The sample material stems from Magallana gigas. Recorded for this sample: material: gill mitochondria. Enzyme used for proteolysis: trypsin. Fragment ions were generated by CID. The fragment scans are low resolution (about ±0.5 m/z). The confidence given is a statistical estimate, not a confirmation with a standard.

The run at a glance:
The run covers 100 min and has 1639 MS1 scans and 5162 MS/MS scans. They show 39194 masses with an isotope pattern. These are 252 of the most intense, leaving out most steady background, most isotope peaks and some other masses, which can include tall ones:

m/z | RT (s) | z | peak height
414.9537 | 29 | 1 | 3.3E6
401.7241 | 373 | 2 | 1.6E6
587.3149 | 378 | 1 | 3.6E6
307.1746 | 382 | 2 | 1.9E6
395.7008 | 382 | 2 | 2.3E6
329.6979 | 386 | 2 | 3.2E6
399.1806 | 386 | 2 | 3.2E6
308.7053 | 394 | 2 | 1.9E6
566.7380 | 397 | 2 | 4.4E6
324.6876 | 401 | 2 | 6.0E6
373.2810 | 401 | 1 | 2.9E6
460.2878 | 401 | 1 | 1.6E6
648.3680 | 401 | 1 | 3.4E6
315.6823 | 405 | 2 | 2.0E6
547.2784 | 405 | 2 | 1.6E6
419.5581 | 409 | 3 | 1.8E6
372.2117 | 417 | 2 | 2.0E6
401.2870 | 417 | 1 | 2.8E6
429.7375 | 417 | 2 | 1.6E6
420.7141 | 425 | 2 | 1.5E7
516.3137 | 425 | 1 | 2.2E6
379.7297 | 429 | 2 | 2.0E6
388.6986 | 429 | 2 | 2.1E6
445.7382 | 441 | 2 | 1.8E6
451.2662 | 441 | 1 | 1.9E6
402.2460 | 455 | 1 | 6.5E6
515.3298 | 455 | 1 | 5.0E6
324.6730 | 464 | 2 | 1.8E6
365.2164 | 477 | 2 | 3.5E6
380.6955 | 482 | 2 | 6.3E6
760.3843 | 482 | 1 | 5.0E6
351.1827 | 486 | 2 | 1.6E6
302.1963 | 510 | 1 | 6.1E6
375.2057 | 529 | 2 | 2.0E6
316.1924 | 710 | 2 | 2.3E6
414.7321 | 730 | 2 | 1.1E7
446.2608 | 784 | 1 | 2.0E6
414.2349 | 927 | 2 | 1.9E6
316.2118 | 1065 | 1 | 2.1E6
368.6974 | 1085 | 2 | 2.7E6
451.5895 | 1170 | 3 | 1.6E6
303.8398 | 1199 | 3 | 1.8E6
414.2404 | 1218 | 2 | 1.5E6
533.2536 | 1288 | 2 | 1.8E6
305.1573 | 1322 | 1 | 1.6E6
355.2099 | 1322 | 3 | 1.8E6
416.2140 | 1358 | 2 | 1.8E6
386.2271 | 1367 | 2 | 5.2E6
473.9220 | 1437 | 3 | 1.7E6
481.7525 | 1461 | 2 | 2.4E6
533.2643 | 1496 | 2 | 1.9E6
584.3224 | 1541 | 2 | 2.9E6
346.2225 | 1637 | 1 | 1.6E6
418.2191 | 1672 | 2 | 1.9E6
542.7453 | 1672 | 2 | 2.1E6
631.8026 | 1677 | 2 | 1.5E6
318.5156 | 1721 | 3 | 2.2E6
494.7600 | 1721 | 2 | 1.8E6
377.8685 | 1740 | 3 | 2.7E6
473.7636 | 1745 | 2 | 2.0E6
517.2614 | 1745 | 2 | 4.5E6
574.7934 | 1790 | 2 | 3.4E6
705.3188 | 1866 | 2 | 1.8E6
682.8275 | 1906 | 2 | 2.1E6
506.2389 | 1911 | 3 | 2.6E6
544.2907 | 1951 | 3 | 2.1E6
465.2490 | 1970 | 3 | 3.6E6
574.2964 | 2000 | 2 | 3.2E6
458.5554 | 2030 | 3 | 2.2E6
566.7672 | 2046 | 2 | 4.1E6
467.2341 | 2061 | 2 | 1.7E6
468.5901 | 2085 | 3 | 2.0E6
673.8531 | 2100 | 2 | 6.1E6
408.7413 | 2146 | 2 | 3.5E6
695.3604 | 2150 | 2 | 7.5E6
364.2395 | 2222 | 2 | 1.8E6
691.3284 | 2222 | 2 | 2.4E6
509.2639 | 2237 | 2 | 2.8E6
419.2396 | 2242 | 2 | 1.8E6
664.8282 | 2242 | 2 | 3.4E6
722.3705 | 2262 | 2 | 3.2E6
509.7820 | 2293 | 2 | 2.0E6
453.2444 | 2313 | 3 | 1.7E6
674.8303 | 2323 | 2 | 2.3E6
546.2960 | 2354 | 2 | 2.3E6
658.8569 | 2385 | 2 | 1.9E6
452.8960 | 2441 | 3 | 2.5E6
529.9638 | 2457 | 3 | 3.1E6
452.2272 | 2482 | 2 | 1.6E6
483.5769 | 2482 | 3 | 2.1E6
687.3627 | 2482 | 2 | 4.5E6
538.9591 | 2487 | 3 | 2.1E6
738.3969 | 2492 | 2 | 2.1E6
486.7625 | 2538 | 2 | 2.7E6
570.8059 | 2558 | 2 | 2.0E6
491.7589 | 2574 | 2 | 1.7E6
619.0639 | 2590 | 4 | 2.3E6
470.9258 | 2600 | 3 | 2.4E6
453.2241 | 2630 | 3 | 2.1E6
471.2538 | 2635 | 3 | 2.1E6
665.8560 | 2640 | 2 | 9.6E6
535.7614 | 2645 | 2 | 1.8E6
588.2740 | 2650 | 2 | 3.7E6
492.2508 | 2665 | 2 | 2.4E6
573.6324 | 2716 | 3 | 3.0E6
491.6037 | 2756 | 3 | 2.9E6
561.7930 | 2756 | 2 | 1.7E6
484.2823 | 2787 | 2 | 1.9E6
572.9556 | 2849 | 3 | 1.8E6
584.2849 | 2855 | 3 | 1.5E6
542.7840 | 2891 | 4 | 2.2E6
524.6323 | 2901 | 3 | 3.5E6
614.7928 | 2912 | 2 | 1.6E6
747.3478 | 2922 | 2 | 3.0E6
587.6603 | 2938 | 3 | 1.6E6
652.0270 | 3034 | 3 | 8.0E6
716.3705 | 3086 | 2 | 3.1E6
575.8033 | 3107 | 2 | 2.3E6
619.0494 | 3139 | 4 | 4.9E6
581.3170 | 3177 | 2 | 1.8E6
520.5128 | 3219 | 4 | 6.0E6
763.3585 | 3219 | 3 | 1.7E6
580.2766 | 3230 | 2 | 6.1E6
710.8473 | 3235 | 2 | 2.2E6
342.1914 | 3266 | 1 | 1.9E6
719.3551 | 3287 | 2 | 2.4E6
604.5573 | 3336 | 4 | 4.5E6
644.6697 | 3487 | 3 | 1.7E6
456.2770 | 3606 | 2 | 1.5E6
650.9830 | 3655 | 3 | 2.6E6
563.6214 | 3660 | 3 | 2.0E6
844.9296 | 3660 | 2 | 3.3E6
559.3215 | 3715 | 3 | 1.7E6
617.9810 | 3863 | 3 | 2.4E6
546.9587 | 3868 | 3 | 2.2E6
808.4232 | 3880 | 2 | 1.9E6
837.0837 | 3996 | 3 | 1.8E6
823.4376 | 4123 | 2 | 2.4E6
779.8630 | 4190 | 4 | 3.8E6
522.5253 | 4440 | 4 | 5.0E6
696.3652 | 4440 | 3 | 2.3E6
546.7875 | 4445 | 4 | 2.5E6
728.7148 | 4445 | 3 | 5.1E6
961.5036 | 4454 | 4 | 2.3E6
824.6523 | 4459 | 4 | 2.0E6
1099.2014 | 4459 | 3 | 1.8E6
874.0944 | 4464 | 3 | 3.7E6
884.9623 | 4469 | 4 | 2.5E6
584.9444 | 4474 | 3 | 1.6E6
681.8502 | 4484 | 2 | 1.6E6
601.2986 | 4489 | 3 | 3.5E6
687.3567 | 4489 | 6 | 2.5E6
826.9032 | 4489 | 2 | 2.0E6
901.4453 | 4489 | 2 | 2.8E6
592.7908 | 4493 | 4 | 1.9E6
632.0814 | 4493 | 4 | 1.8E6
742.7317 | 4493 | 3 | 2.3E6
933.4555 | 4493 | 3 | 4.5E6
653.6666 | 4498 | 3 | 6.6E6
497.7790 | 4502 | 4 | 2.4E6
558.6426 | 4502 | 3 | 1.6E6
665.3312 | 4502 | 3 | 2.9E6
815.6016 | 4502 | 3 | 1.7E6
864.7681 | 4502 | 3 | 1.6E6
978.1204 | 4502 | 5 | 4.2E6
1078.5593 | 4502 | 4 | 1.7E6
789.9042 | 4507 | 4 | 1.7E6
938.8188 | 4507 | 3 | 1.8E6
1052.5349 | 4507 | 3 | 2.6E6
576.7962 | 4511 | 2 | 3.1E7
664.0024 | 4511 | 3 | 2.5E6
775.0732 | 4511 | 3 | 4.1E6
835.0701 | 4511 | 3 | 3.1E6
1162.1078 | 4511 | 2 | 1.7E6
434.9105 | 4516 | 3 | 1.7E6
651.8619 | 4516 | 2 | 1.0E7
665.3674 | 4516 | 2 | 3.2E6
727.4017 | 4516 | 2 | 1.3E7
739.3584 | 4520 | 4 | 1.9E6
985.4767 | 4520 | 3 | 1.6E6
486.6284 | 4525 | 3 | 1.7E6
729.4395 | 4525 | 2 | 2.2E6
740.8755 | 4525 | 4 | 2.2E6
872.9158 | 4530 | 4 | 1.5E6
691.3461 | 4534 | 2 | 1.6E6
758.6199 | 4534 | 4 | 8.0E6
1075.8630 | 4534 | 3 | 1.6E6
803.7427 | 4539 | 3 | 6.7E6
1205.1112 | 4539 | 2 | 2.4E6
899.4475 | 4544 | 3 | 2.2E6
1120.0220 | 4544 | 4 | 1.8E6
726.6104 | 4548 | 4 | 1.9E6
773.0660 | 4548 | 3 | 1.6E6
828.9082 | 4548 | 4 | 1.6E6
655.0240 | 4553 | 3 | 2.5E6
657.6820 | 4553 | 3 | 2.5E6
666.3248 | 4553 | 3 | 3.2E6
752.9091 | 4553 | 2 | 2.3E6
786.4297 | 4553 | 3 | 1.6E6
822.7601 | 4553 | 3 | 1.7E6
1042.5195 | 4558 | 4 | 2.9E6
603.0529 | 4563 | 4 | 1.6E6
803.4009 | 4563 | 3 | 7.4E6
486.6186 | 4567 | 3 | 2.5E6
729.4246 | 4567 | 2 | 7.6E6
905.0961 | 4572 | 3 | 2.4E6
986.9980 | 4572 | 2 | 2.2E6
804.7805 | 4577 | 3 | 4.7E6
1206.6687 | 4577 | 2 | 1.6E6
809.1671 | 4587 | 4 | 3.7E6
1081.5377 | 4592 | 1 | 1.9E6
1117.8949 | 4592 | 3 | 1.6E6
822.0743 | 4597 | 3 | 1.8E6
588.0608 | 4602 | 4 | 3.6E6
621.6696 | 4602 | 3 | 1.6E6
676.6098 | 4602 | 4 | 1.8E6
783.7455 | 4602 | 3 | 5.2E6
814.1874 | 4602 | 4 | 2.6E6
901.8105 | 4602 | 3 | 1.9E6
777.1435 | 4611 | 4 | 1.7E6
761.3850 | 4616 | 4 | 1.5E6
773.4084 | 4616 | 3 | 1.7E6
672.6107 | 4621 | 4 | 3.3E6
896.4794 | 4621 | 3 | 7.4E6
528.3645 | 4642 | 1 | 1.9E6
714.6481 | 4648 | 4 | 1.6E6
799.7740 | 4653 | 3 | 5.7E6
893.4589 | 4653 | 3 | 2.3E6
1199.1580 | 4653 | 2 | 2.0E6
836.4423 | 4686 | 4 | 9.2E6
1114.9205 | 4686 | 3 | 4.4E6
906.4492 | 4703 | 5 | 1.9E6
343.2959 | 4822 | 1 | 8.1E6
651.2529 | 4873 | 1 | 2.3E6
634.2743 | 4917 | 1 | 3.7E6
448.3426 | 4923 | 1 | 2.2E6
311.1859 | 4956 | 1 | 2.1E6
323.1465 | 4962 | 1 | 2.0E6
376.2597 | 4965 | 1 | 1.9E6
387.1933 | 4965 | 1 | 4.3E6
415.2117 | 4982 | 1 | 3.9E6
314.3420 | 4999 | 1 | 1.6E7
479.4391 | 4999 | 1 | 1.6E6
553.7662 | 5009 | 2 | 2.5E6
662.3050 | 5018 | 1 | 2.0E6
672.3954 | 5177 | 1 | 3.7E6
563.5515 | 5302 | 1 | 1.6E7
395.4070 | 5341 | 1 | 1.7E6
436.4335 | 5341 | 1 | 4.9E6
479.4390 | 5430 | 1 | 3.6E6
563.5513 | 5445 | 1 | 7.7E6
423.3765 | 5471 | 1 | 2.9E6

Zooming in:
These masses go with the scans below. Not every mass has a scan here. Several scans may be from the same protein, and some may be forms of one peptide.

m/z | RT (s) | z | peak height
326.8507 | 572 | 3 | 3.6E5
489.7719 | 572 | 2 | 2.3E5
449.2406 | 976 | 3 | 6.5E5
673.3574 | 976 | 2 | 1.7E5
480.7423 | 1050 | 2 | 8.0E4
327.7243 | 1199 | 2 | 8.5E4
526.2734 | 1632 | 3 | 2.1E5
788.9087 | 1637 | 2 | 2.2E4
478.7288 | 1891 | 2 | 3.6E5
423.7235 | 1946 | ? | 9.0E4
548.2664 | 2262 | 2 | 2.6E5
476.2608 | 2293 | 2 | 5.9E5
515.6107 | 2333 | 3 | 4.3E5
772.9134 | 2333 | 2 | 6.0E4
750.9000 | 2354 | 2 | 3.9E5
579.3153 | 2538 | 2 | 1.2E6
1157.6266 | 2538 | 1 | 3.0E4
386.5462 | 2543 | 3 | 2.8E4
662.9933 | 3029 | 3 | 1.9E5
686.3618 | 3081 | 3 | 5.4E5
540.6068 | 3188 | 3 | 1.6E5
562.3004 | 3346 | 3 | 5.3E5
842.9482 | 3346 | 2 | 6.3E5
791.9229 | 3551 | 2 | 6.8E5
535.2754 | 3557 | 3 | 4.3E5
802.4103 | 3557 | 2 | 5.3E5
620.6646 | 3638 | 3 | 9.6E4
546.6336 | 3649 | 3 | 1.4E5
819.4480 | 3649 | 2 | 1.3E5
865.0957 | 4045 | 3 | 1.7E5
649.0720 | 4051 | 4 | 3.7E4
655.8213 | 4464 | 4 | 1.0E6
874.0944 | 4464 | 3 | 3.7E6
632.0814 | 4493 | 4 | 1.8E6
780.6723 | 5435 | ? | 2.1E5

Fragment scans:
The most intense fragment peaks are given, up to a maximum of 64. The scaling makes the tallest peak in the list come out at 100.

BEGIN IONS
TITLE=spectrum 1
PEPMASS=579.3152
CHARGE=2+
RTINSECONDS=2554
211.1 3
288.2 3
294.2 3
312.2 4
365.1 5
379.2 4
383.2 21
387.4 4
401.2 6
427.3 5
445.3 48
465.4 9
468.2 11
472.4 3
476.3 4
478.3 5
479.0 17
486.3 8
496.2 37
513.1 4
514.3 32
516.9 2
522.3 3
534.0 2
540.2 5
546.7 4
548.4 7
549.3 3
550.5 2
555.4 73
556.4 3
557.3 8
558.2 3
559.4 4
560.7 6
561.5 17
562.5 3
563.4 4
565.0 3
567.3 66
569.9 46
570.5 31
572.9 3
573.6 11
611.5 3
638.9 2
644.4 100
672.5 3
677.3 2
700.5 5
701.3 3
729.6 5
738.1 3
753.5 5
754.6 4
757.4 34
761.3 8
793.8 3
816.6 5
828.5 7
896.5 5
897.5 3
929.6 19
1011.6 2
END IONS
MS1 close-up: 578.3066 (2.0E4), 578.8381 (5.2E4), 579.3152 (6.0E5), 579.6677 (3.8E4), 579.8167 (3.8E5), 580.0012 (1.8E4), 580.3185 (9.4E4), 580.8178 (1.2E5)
Matched peaks: y3 (379.2), y4 (476.3), y6 (644.4), y7 (757.4), y8 (828.5), y9 (929.6), y9++ (465.4), b4 (401.2), b5 (514.3), b2-H2O (211.1), b3-H2O (312.2), b4-H2O (383.2), b5-H2O (496.2), b6-H2O (567.3), a5 (486.3), a6 (557.3), precursor-H2O++ (569.9)
Best match: EVTALAPPTMK (0.99)
Protein: Actin (O17320, Magallana gigas)

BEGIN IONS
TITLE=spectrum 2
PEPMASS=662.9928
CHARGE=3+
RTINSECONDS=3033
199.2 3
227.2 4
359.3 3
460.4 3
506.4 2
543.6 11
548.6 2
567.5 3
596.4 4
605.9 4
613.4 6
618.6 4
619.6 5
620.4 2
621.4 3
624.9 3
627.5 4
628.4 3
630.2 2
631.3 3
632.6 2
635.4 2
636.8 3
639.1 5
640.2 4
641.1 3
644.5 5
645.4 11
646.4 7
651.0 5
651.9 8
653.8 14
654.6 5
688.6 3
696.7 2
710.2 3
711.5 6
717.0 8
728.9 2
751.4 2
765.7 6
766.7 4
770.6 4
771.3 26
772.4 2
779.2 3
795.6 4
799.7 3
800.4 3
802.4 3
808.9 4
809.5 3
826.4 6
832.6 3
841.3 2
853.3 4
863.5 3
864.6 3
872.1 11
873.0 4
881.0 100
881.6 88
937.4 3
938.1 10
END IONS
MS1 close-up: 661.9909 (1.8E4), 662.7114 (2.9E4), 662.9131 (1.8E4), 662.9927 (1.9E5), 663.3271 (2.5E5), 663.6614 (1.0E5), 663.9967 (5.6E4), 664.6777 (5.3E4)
Matched peaks: y5 (596.4), y6 (711.5), y7 (826.4), y16++ (881.0), b2 (227.2), y16-H2O++ (872.1)
Best match: LLGSSFEAKDIDDAQYSK (0.99)
Protein: Cadherin domain-containing protein (A0A8W8LX26, Magallana gigas)

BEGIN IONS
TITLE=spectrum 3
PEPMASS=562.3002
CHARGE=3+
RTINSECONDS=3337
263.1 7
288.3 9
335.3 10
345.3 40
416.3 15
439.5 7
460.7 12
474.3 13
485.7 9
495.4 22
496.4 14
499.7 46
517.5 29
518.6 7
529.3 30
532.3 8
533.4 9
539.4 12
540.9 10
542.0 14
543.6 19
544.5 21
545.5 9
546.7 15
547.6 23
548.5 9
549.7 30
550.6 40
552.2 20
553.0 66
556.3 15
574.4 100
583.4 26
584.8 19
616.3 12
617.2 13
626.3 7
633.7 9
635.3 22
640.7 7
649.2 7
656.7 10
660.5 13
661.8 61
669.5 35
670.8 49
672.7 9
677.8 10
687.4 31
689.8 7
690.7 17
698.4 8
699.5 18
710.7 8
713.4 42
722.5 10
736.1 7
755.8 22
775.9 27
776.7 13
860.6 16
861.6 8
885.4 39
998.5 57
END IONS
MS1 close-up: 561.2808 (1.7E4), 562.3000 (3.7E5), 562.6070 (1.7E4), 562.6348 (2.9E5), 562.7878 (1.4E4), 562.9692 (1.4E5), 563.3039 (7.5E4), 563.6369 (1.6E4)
Matched peaks: y2 (288.3), y3 (345.3), y4 (416.3), y6 (574.4), y7 (687.4), y15++ (722.5), b5 (529.3), b6 (626.3), b9 (885.4), b10 (998.5), b10++ (499.7), b12++ (584.8), b13++ (635.3), b14++ (670.8), b15++ (699.5), y7-H2O (669.5), b11-H2O++ (547.6)
Best match: IQATDPDSGILGTAGIR (0.99)
Protein: Cadherin domain-containing protein (A0A8W8LX26, Magallana gigas)

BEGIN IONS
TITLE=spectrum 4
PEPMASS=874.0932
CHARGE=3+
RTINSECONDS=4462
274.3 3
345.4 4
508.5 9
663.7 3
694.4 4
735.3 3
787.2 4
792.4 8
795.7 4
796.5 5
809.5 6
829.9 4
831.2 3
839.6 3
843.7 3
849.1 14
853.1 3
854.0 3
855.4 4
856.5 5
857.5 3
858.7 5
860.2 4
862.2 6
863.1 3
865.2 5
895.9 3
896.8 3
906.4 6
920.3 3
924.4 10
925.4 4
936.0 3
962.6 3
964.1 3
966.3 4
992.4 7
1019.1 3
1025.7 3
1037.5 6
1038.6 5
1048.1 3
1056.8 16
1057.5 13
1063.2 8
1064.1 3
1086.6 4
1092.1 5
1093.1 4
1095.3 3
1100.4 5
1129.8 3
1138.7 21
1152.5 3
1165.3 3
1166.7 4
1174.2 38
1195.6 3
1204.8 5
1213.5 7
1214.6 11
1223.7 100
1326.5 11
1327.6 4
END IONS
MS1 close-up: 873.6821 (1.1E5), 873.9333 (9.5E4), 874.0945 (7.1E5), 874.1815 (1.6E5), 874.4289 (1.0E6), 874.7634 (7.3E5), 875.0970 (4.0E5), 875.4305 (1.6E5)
Matched peaks: y2 (274.3), y3 (345.4), y4 (508.5), y6 (694.4), y7 (809.5), y8 (924.4), y9 (1037.5), y10 (1166.7), y14++ (796.5), y22++ (1204.8), b11 (1100.4), b12 (1213.5), b13 (1326.5), b16++ (849.1), b18++ (964.1), b20++ (1056.8), b21++ (1138.7), b22++ (1174.2), b23++ (1223.7), b23-H2O++ (1214.6), b13 isotope (1327.6)
Best match: VISPSGTEEEALIQEIDDGEYAVR (0.99)
Protein: Filamin-C (CGI_10003521, K1PW06, Magallana gigas)

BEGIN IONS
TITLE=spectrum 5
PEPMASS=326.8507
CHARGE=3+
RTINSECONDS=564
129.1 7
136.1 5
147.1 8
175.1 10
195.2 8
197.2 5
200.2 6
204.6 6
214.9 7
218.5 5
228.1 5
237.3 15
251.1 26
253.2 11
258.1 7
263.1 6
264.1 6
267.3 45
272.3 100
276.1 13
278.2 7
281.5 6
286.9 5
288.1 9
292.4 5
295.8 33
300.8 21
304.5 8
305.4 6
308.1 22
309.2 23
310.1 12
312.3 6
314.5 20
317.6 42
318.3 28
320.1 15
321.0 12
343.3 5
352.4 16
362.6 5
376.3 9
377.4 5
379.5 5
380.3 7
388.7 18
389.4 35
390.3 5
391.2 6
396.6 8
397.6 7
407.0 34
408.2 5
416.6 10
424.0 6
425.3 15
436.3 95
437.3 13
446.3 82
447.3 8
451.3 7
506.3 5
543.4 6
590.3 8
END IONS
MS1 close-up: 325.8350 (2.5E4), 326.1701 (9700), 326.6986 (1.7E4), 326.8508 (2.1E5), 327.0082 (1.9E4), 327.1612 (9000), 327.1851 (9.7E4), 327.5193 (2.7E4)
Matched peaks: y1 (147.1), y2 (276.1), y3 (389.4), y3++ (195.2), y4 (446.3), y5 (543.4), y5++ (272.3), y6++ (300.8), b2 (237.3), b3 (308.1), b5 (436.3), b6++ (267.3), b7 (590.3), b7++ (295.8), b8++ (352.4), b9++ (416.6), y3 isotope (390.3), b5 isotope (437.3), y4 isotope (447.3)
Best match: VHAAGPGLEK (0.99)
Protein: Filamin-C (CGI_10003521, K1PW06, Magallana gigas)

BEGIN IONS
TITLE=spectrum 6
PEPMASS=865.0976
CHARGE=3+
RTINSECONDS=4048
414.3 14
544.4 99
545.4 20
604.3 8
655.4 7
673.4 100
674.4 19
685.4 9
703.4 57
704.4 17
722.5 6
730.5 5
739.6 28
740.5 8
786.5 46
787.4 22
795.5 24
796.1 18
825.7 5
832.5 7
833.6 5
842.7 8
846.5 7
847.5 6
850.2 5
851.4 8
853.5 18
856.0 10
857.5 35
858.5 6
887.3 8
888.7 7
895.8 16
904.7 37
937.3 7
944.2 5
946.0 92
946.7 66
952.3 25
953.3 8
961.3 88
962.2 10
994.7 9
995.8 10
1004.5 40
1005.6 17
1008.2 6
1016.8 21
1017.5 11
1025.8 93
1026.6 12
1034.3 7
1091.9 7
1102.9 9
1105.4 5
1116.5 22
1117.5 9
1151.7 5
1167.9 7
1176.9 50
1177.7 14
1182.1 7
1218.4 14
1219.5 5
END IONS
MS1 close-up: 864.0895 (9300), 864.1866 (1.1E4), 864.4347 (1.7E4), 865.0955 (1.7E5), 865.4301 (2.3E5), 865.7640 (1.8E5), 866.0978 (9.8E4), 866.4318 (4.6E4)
Matched peaks: y5 (544.4), y6 (673.4), y7 (786.5), y9 (1004.5), y10 (1151.7), y13++ (739.6), y15++ (825.7), y18++ (946.0), y19++ (995.8), y21++ (1102.9), y22++ (1176.9), b5 (604.3), b6 (703.4), b11 (1116.5), b15++ (795.5), b17++ (904.7), b18++ (961.3), b19++ (1025.8), y6-H2O (655.4), b6-H2O (685.4), y8 or b8 (857.5), y5 isotope (545.4), y6 isotope (674.4), b6 isotope (704.4), y7 isotope (787.4), y9 isotope (1005.6), b11 isotope (1117.5)
Best match: LQFSKVPGSGDPDNFFAIEPTNGR (0.99)
Protein: Cadherin domain-containing protein (A0A8W8LX26, Magallana gigas)

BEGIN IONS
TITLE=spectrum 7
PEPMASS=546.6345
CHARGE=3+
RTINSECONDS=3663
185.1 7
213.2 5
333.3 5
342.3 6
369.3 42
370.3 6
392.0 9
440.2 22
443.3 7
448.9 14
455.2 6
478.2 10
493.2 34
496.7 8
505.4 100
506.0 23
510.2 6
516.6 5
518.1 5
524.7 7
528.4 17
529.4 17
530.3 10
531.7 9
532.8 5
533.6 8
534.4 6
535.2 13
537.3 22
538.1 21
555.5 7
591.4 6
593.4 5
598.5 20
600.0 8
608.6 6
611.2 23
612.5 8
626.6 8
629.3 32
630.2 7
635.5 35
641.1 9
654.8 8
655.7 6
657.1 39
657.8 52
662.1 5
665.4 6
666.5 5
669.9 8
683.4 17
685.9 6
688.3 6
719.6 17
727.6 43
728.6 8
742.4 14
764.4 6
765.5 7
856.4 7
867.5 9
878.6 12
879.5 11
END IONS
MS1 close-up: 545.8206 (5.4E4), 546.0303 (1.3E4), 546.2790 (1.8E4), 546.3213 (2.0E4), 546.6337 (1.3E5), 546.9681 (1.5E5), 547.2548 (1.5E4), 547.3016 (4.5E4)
Matched peaks: y3 (369.3), y4 (440.2), y6 (683.4), y6++ (342.3), y7++ (392.0), y8++ (448.9), y9++ (505.4), y11++ (598.5), y12++ (654.8), y13++ (719.6), b4 (443.3), b6 (629.3), b7 (742.4), b8 (856.4), b9++ (478.2), b11++ (600.0), b12++ (635.5), y5-H2O (537.3), y6-H2O (665.4), b10-H2O++ (533.6), y3 isotope (370.3), b6 isotope (630.2)
Best match: SLEISVLNVQDAPPR (0.99)
Protein: Cadherin domain-containing protein (A0A8W8LX26, Magallana gigas)

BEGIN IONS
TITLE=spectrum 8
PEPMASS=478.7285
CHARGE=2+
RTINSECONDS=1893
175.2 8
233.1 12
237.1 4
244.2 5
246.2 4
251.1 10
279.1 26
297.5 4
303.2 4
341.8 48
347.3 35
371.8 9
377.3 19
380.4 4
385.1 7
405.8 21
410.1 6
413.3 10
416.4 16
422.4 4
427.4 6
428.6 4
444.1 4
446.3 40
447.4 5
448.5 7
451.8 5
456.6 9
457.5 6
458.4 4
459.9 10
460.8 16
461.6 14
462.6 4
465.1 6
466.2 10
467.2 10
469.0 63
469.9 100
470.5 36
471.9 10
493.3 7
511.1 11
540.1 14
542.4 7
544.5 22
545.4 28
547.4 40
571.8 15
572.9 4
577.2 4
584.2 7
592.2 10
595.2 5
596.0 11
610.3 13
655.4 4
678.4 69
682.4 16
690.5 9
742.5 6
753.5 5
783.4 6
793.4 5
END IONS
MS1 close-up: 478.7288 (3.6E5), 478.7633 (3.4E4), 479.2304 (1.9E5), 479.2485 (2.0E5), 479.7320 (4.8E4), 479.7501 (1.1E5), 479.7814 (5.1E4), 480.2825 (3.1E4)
Matched peaks: y1 (175.2), y2 (246.2), y3 (347.3), y4 (446.3), y5 (547.4), y6 (678.4), y7 (793.4), b2 (279.1), b3 (410.1), b4 (511.1), b5 (610.3), b4-H2O (493.3), a2 (251.1), precursor-H2O++ (469.9), y4 isotope (447.4)
Best match: YDMTVTAR (0.99)
Protein: Cadherin domain-containing protein (A0A8W8LX26, Magallana gigas)

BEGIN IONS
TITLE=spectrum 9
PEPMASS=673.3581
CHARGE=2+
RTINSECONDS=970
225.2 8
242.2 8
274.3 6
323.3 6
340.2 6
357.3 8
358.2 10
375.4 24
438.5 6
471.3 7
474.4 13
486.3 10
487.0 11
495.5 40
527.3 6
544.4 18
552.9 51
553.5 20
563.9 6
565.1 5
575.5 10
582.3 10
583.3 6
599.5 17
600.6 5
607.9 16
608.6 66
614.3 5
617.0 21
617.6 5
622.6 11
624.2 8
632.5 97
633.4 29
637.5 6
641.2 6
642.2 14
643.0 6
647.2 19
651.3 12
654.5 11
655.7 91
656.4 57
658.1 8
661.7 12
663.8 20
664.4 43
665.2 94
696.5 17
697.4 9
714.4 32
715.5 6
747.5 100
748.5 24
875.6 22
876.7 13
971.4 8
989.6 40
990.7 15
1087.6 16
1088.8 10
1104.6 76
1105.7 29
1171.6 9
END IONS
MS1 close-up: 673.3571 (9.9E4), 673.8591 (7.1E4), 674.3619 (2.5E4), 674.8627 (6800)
Matched peaks: y2 (274.3), y3 (375.4), y4 (474.4), y5 (575.5), y6 (632.5), y7 (747.5), y8 (875.6), y8++ (438.5), y9 (989.6), y9++ (495.5), y10 (1104.6), y10++ (552.9), y11++ (617.0), b2 (242.2), b3 (357.3), b4 (471.3), b6 (714.4), b11 (1171.6), y6-H2O (614.3), y10-NH3 (1087.6), y11-H2O++ (607.9), b2-NH3 (225.2), b3-NH3 (340.2), b5-NH3 (582.3), b9++ or y9-H2O++ (486.3), precursor-H2O++ (664.4), y6 isotope (633.4), b6 isotope (715.5), y7 isotope (748.5), y8 isotope (876.7), y9 isotope (990.7), y10-NH3 isotope (1088.8), y10 isotope (1105.7)
Best match: IQDNKDGTVTVR (0.99)
Protein: Filamin-C (CGI_10003521, K1PW06, Magallana gigas)

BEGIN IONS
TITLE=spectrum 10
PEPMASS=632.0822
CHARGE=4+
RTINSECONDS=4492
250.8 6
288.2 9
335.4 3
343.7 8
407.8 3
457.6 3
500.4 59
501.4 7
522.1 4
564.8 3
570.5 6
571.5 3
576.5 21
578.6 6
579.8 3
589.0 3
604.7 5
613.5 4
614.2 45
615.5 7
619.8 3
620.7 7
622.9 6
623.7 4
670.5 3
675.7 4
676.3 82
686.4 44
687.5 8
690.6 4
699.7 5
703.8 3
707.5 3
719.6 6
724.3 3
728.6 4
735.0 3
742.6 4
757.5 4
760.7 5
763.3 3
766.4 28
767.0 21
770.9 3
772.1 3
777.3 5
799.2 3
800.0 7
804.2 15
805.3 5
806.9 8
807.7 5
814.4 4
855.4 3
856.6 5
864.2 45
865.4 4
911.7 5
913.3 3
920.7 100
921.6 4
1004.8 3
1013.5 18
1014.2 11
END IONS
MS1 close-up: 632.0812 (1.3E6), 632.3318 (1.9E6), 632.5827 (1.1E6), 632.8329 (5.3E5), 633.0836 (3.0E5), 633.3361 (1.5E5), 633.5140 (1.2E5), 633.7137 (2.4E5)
Matched peaks: y2 (288.2), y4 (500.4), y5 (686.4), y13++ (806.9), y14++ (856.6), b7 (814.4), b10++ (564.8), b14++ (800.0), b15++ (864.2), b15+++ (576.5), b16++ (920.7), b16+++ (614.2), b17++ (1013.5), b17+++ (676.3), y4 isotope (501.4), y5 isotope (687.5)
Best match: IRDENGEVSQELLDKIWPDLR (0.99)
Protein: Calcium-transporting ATPase (A0A8W8LZZ6, Magallana gigas)

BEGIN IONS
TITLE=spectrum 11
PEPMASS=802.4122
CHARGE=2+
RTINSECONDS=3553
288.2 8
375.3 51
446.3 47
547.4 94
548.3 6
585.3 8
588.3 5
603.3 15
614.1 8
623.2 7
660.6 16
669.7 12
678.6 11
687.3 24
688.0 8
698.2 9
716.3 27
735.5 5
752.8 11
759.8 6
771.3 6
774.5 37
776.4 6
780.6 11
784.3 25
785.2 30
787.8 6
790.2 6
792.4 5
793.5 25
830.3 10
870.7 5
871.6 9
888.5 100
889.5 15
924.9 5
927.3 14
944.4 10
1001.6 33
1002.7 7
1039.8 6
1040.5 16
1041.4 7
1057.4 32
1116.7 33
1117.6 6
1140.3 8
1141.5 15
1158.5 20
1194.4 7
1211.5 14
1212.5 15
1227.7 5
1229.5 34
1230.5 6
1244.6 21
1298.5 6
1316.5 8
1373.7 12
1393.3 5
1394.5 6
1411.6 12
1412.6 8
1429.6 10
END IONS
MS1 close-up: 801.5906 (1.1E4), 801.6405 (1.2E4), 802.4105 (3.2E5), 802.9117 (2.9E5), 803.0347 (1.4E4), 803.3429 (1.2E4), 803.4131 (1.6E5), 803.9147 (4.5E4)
Matched peaks: y2 (288.2), y3 (375.3), y4 (446.3), y5 (547.4), y6 (660.6), y7 (774.5), y8 (888.5), y9 (1001.6), y10 (1116.7), y11 (1244.6), y12 (1373.7), y12++ (687.3), y13++ (752.8), b5 (603.3), b6 (716.3), b7 (830.3), b8 (944.4), b9 (1057.4), b10 (1158.5), b11 (1229.5), b12 (1316.5), b13 (1429.6), y11-NH3 (1227.7), b5-H2O (585.3), b6-H2O (698.2), b9-NH3 (1040.5), b10-NH3 (1141.5), b11-H2O (1211.5), b12-H2O (1298.5), precursor-H2O++ (793.5), y5 isotope (548.3), y8 isotope (889.5), y9 isotope (1002.7), b9-NH3 isotope (1041.4), y10 isotope (1117.6), b11 isotope (1230.5)
Best match: VMEQDINNLTASIR (0.99)
Protein: Filamin-C (CGI_10003521, K1PW06, Magallana gigas)

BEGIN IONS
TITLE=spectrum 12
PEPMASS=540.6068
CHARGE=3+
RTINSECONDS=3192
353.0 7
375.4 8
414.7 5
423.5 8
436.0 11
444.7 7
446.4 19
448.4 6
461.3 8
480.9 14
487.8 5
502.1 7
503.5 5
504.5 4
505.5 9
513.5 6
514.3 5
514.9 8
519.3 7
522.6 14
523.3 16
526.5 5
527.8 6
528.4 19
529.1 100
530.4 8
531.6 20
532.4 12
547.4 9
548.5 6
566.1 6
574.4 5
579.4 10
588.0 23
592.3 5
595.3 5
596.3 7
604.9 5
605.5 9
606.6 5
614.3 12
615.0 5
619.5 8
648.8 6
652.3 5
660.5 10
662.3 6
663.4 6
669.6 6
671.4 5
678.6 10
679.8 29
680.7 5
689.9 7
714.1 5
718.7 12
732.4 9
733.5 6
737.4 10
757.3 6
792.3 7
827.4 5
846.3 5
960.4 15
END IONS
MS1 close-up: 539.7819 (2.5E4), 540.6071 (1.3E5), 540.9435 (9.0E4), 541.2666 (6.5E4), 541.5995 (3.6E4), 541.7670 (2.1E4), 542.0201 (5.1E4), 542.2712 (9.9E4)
Against scan 11, this peptide measures about 15.99 Da heavier. The peaks in common include scan 11's y3, y4, y5 and y6. Shifted by that mass: scan 11's b6 to 732.4, b8 to 960.4.
Matched peaks: y3 (375.4), y4 (446.4), y5 (547.4), y6 (660.5), b6 (732.4), b8 (960.4), b8++ (480.9), b10++ (588.0), y5-NH3 (530.4), y12-H2O++ (678.6), b9-H2O++ (528.4)
Best match: VM[Oxidation]EQDINNLTASIR (0.99)
Protein: Filamin-C (CGI_10003521, K1PW06, Magallana gigas)

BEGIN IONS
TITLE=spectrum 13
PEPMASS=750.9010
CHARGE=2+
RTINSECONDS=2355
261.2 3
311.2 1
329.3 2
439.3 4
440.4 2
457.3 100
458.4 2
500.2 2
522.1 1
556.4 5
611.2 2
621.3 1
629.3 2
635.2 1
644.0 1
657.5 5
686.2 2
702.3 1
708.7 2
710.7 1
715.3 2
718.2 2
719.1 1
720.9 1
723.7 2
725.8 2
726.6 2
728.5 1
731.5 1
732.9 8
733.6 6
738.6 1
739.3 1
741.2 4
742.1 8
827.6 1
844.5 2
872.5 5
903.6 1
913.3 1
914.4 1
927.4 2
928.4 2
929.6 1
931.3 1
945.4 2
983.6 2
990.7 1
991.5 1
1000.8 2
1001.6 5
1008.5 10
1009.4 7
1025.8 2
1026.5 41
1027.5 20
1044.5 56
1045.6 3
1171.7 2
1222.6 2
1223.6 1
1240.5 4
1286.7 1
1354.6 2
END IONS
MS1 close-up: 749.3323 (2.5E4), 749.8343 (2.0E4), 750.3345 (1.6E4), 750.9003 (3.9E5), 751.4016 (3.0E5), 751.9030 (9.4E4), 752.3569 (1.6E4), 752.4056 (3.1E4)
Matched peaks: y2 (261.2), y4 (457.3), y5 (556.4), y6 (657.5), y8 (872.5), y9 (1001.6), y11 (1171.7), b6 (629.3), b10 (1044.5), b12 (1240.5), y4-H2O (439.3), b10-H2O (1026.5), precursor-H2O++ (742.1), y4 isotope (458.4), b10 isotope (1045.6)
Best match: ITDGLENTTVPVNK (0.99)
Protein: Filamin-C (CGI_10003521, K1PW06, Magallana gigas)

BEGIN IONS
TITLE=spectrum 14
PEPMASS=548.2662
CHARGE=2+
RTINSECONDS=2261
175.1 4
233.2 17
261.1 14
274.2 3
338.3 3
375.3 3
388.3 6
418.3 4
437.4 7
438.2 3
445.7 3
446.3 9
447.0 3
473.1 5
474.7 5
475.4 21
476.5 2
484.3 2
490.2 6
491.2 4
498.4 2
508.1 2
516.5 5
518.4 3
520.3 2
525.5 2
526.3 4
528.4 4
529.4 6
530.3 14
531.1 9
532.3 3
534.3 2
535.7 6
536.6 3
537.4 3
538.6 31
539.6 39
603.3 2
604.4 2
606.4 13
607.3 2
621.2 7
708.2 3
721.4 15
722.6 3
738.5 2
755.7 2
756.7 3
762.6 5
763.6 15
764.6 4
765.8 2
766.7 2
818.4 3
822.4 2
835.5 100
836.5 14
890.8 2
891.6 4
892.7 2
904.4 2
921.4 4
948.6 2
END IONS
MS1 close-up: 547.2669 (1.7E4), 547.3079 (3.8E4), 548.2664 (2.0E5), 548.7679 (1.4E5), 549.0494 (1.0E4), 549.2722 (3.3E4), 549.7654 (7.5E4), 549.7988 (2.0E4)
Matched peaks: y1 (175.1), y2 (274.2), y3 (388.3), y4 (475.4), y5 (606.4), y6 (721.4), y7 (835.5), y8++ (474.7), b2 (261.1), b3 (375.3), b4 (490.2), b7 (822.4), b8 (921.4), y7-NH3 (818.4), b5-H2O (603.3), b5-NH3 (604.4), b8-NH3 (904.4), a2 (233.2), precursor-H2O++ (539.6), y4 isotope (476.5), y5 isotope (607.3), y6 isotope (722.6), y7 isotope (836.5)
Best match: FINDMSNVR (0.99)
Protein: Cadherin domain-containing protein (A0A8W8LX26, Magallana gigas)

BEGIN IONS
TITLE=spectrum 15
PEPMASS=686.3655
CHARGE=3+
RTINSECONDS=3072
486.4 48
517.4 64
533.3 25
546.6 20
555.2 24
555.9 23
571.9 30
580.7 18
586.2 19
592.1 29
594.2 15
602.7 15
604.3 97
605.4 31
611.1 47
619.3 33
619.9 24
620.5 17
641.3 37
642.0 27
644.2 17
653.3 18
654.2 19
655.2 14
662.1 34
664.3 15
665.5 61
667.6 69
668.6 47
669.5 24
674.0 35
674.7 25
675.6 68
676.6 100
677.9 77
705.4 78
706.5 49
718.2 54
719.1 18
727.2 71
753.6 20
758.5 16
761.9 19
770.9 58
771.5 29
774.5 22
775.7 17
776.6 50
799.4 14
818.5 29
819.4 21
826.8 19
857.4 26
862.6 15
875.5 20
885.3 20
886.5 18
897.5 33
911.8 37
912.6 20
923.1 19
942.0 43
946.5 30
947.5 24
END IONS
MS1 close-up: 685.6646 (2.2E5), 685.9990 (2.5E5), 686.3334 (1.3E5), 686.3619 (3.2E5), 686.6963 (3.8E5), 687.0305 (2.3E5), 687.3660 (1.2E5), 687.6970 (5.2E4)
Matched peaks: y5 (517.4), y6 (604.3), y7 (675.6), y8 (776.6), y9 (875.5), y14++ (674.0), y19++ (923.1), b9 (897.5), b12++ (592.1), b16++ (770.9), b17++ (799.4), b20++ (942.0), y8-H2O (758.5), y6 isotope (605.4)
Best match: VLVGKVDADPGMVTASGDGLR (0.90)
Protein: Filamin-C (CGI_10003521, K1PW06, Magallana gigas)

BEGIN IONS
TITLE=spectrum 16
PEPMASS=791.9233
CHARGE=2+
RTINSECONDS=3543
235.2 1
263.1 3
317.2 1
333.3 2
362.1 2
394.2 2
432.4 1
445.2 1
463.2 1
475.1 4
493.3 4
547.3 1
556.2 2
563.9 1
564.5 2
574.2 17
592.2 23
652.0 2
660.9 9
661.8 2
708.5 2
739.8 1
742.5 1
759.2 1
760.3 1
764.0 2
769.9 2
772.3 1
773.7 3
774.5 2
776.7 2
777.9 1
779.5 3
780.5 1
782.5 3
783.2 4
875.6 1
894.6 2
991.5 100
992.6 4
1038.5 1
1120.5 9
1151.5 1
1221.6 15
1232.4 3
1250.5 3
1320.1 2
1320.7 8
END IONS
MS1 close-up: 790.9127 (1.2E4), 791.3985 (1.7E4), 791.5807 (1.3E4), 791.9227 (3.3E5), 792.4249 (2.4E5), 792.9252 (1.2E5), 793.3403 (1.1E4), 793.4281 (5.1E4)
Matched peaks: y3 (333.3), y8 (894.6), y9 (991.5), y10 (1120.5), y11 (1221.6), y12 (1320.7), y12++ (660.9), b2 (263.1), b3 (362.1), b5 (592.2), b10 (1151.5), b11 (1250.5), b5-H2O (574.2), y9 isotope (992.6)
Best match: YVVTEPGEYLVSVK (0.99)
Protein: Filamin-C (CGI_10003521, K1PW06, Magallana gigas)

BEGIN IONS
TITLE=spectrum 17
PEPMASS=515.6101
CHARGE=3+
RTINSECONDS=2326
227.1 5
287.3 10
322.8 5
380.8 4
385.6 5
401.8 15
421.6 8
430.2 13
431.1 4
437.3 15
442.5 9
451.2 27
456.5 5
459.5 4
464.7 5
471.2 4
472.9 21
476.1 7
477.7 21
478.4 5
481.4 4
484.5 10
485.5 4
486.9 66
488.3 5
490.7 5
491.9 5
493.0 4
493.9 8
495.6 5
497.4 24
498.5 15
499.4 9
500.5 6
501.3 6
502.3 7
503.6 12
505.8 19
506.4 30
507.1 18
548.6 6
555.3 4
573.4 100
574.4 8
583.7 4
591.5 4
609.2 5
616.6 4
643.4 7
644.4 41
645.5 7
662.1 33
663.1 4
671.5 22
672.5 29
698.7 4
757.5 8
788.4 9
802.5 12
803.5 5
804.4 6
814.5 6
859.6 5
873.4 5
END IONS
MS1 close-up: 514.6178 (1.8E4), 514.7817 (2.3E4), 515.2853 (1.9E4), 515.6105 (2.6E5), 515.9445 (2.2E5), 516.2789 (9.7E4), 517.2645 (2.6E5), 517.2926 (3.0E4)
Against scan 1, the neutral mass is about 387.19 Da heavier. The peaks in common include scan 1's y4, y6 and y7. Moved by the same mass: that scan's b4 to 788.4 (b7 here).
Matched peaks: y4 (476.1), y5 (573.4), y5++ (287.3), y6 (644.4), y7 (757.5), y12++ (643.4), b7 (788.4), b8++ (451.2), b9++ (486.9), y5-H2O (555.3), y10-H2O++ (505.8), b8-H2O++ (442.5), b9-H2O++ (477.7), y5 isotope (574.4), y6 isotope (645.5)
Best match: MQKEVTALAPPTMK (0.99)
Protein: Actin (O17320, Magallana gigas)

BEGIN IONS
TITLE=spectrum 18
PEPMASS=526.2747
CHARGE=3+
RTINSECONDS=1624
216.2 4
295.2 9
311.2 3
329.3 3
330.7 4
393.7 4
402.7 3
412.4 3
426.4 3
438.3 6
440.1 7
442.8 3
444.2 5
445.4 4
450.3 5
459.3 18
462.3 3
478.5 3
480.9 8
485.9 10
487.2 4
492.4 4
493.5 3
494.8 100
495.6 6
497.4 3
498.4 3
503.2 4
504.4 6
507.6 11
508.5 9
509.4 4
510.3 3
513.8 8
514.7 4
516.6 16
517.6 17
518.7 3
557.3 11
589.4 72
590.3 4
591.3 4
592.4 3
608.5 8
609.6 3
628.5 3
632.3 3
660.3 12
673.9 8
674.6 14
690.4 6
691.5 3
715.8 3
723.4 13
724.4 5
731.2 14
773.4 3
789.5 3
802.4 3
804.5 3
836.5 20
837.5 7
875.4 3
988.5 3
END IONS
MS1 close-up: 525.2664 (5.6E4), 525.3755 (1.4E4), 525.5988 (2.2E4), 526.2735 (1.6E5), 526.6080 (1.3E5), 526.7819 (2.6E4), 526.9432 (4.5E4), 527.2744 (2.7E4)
Matched peaks: y4 (492.4), y5 (589.4), y5++ (295.2), y6 (660.3), y7 (773.4), b5 (632.3), b7 (804.5), b7++ (402.7), b8++ (459.3), b9 (988.5), b9++ (494.8), y10-H2O++ (513.8), b9-H2O++ (485.9), y5 isotope (590.3)
Best match: M[Oxidation]QKEVTALAPPTM[Oxidation]K (0.99)
Protein: Actin (O17320, Magallana gigas)

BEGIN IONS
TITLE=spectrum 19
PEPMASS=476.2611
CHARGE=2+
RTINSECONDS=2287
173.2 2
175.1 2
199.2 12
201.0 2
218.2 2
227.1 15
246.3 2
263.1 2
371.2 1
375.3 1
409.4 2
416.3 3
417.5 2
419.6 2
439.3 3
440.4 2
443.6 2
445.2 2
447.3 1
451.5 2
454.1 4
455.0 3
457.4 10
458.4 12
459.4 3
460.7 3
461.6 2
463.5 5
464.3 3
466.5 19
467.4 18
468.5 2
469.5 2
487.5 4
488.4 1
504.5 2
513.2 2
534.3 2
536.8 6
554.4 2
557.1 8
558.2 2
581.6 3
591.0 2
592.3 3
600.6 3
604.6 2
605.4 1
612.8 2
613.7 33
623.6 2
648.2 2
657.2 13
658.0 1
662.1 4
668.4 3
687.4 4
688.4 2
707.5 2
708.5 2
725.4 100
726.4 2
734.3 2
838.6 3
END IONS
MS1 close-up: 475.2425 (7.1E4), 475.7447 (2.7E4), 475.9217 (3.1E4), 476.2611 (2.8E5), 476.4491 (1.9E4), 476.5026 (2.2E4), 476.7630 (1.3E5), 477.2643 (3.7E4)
Matched peaks: y6 (668.4), y7 (725.4), y8 (838.6), b2 (227.1), b5 (458.4), y7-H2O (707.5), a2 (199.2), b5 isotope (459.4), y7 isotope (726.4)
Best match: LLGSSFEAK (0.99)
Protein: Cadherin domain-containing protein (A0A8W8LX26, Magallana gigas)

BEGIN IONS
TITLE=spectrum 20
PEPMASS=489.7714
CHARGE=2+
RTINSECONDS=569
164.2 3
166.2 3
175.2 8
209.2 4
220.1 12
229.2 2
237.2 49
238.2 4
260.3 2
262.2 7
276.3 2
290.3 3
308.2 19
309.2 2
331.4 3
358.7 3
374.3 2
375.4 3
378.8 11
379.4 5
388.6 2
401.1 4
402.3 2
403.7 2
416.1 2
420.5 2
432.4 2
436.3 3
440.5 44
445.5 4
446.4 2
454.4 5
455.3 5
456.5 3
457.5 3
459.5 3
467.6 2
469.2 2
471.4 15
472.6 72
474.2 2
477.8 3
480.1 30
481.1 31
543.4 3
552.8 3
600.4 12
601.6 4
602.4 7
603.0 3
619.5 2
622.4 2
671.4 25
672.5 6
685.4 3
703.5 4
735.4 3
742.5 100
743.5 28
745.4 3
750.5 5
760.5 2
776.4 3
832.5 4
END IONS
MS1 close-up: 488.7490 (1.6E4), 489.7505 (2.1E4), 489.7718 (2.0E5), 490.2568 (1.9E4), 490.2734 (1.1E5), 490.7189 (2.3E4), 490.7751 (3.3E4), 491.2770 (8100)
The same neutral mass as scan 5, in a different charge state and at about the same time. Shared peaks include that scan's b2, b3, b5, y2 and y5.
Matched peaks: y2 (276.3), y5 (543.4), y6 (600.4), y7 (671.4), y8 (742.5), y9++ (440.5), b2 (237.2), b3 (308.2), b5 (436.3), b8 (703.5), b9 (832.5), b2-NH3 (220.1), b8-H2O (685.4), a2 (209.2), precursor-H2O++ (481.1), y6 isotope (601.6), y7 isotope (672.5), y8 isotope (743.5)
Best match: VHAAGPGLEK (0.99)
Protein: Filamin-C (CGI_10003521, K1PW06, Magallana gigas)

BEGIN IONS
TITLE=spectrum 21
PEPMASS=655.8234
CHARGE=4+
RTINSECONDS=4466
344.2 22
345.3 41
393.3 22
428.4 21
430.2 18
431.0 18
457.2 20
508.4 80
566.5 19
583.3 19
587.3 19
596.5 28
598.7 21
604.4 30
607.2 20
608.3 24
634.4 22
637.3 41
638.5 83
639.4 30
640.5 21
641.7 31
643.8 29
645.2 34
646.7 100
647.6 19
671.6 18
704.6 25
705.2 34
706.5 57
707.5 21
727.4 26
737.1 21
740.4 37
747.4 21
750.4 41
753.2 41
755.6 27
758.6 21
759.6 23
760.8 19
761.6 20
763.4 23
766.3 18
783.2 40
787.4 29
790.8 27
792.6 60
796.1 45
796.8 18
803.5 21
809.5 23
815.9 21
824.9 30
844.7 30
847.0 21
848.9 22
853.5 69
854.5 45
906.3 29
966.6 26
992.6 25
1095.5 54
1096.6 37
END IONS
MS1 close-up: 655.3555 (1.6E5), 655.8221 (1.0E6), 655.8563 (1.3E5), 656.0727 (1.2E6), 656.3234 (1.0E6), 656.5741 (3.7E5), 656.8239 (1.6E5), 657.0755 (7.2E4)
The same neutral mass as scan 4, at another charge and at about the same time. Shared peaks include scan 4's b16++, y3, y4, y7 and y14++.
Matched peaks: y3 (345.3), y4 (508.4), y5 (637.3), y7 (809.5), y12++ (704.6), y14++ (796.8), b15++ (792.6), b16++ (848.9), b19++ (992.6)
Best match: VISPSGTEEEALIQEIDDGEYAVR (0.90)
Protein: Filamin-C (CGI_10003521, K1PW06, Magallana gigas)

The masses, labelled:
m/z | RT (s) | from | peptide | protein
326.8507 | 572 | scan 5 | VHAAGPGLEK | Filamin-C (K1PW06)
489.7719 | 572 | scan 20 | VHAAGPGLEK | Filamin-C (K1PW06)
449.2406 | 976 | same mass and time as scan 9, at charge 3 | IQDNKDGTVTVR | Filamin-C (K1PW06)
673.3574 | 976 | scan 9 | IQDNKDGTVTVR | Filamin-C (K1PW06)
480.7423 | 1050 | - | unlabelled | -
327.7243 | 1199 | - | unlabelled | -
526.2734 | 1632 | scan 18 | M[Oxidation]QKEVTALAPPTM[Oxidation]K | Actin (O17320)
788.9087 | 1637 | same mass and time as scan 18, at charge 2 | M[Oxidation]QKEVTALAPPTM[Oxidation]K | Actin (O17320)
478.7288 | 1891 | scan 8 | YDMTVTAR | Cadherin domain-containing protein (A0A8W8LX26)
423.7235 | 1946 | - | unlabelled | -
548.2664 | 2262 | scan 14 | FINDMSNVR | Cadherin domain-containing protein (A0A8W8LX26)
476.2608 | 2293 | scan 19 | LLGSSFEAK | Cadherin domain-containing protein (A0A8W8LX26)
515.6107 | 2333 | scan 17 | MQKEVTALAPPTMK | Actin (O17320)
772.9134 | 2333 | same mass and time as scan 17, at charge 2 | MQKEVTALAPPTMK | Actin (O17320)
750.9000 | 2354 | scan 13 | ITDGLENTTVPVNK | Filamin-C (K1PW06)
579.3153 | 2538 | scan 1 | EVTALAPPTMK | Actin (O17320)
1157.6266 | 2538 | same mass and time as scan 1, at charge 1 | EVTALAPPTMK | Actin (O17320)
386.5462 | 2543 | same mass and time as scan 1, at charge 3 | EVTALAPPTMK | Actin (O17320)
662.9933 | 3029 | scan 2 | LLGSSFEAKDIDDAQYSK | Cadherin domain-containing protein (A0A8W8LX26)
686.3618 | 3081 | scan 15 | VLVGKVDADPGMVTASGDGLR | Filamin-C (K1PW06)
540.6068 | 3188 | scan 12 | VM[Oxidation]EQDINNLTASIR | Filamin-C (K1PW06)
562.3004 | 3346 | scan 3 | IQATDPDSGILGTAGIR | Cadherin domain-containing protein (A0A8W8LX26)
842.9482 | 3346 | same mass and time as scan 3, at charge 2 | IQATDPDSGILGTAGIR | Cadherin domain-containing protein (A0A8W8LX26)
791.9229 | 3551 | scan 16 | YVVTEPGEYLVSVK | Filamin-C (K1PW06)
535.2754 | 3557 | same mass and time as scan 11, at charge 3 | VMEQDINNLTASIR | Filamin-C (K1PW06)
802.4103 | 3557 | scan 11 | VMEQDINNLTASIR | Filamin-C (K1PW06)
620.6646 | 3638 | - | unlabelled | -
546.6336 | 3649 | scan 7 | SLEISVLNVQDAPPR | Cadherin domain-containing protein (A0A8W8LX26)
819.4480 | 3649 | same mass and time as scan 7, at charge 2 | SLEISVLNVQDAPPR | Cadherin domain-containing protein (A0A8W8LX26)
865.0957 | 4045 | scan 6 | LQFSKVPGSGDPDNFFAIEPTNGR | Cadherin domain-containing protein (A0A8W8LX26)
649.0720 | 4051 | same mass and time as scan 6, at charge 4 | LQFSKVPGSGDPDNFFAIEPTNGR | Cadherin domain-containing protein (A0A8W8LX26)
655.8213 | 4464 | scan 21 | VISPSGTEEEALIQEIDDGEYAVR | Filamin-C (K1PW06)
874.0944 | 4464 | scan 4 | VISPSGTEEEALIQEIDDGEYAVR | Filamin-C (K1PW06)
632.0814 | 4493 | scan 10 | IRDENGEVSQELLDKIWPDLR | Calcium-transporting ATPase (A0A8W8LZZ6)
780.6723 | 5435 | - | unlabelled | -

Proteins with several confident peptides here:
- Scans 1, 17 and 18: 2 peptides of Actin (O17320, Magallana gigas). These scans cover residues 314-327 of its 376 residues.
- Scans 2, 3, 6, 7, 8, 14 and 19: 7 peptides of Cadherin domain-containing protein (A0A8W8LX26, Magallana gigas). These scans cover residues 44-52, 244-258, 513-529, 571-578, 1179-1202 and 1392-1409 of its 1865 residues.
- Scans 4, 5, 9, 11, 12, 13, 15, 16, 20 and 21: 7 peptides of Filamin-C (CGI_10003521, K1PW06, Magallana gigas). These scans cover residues 2007-2020, 2173-2184, 2328-2341, 2614-2623, 2670-2683, 2742-2765 and 2792-2812 of its 3016 residues.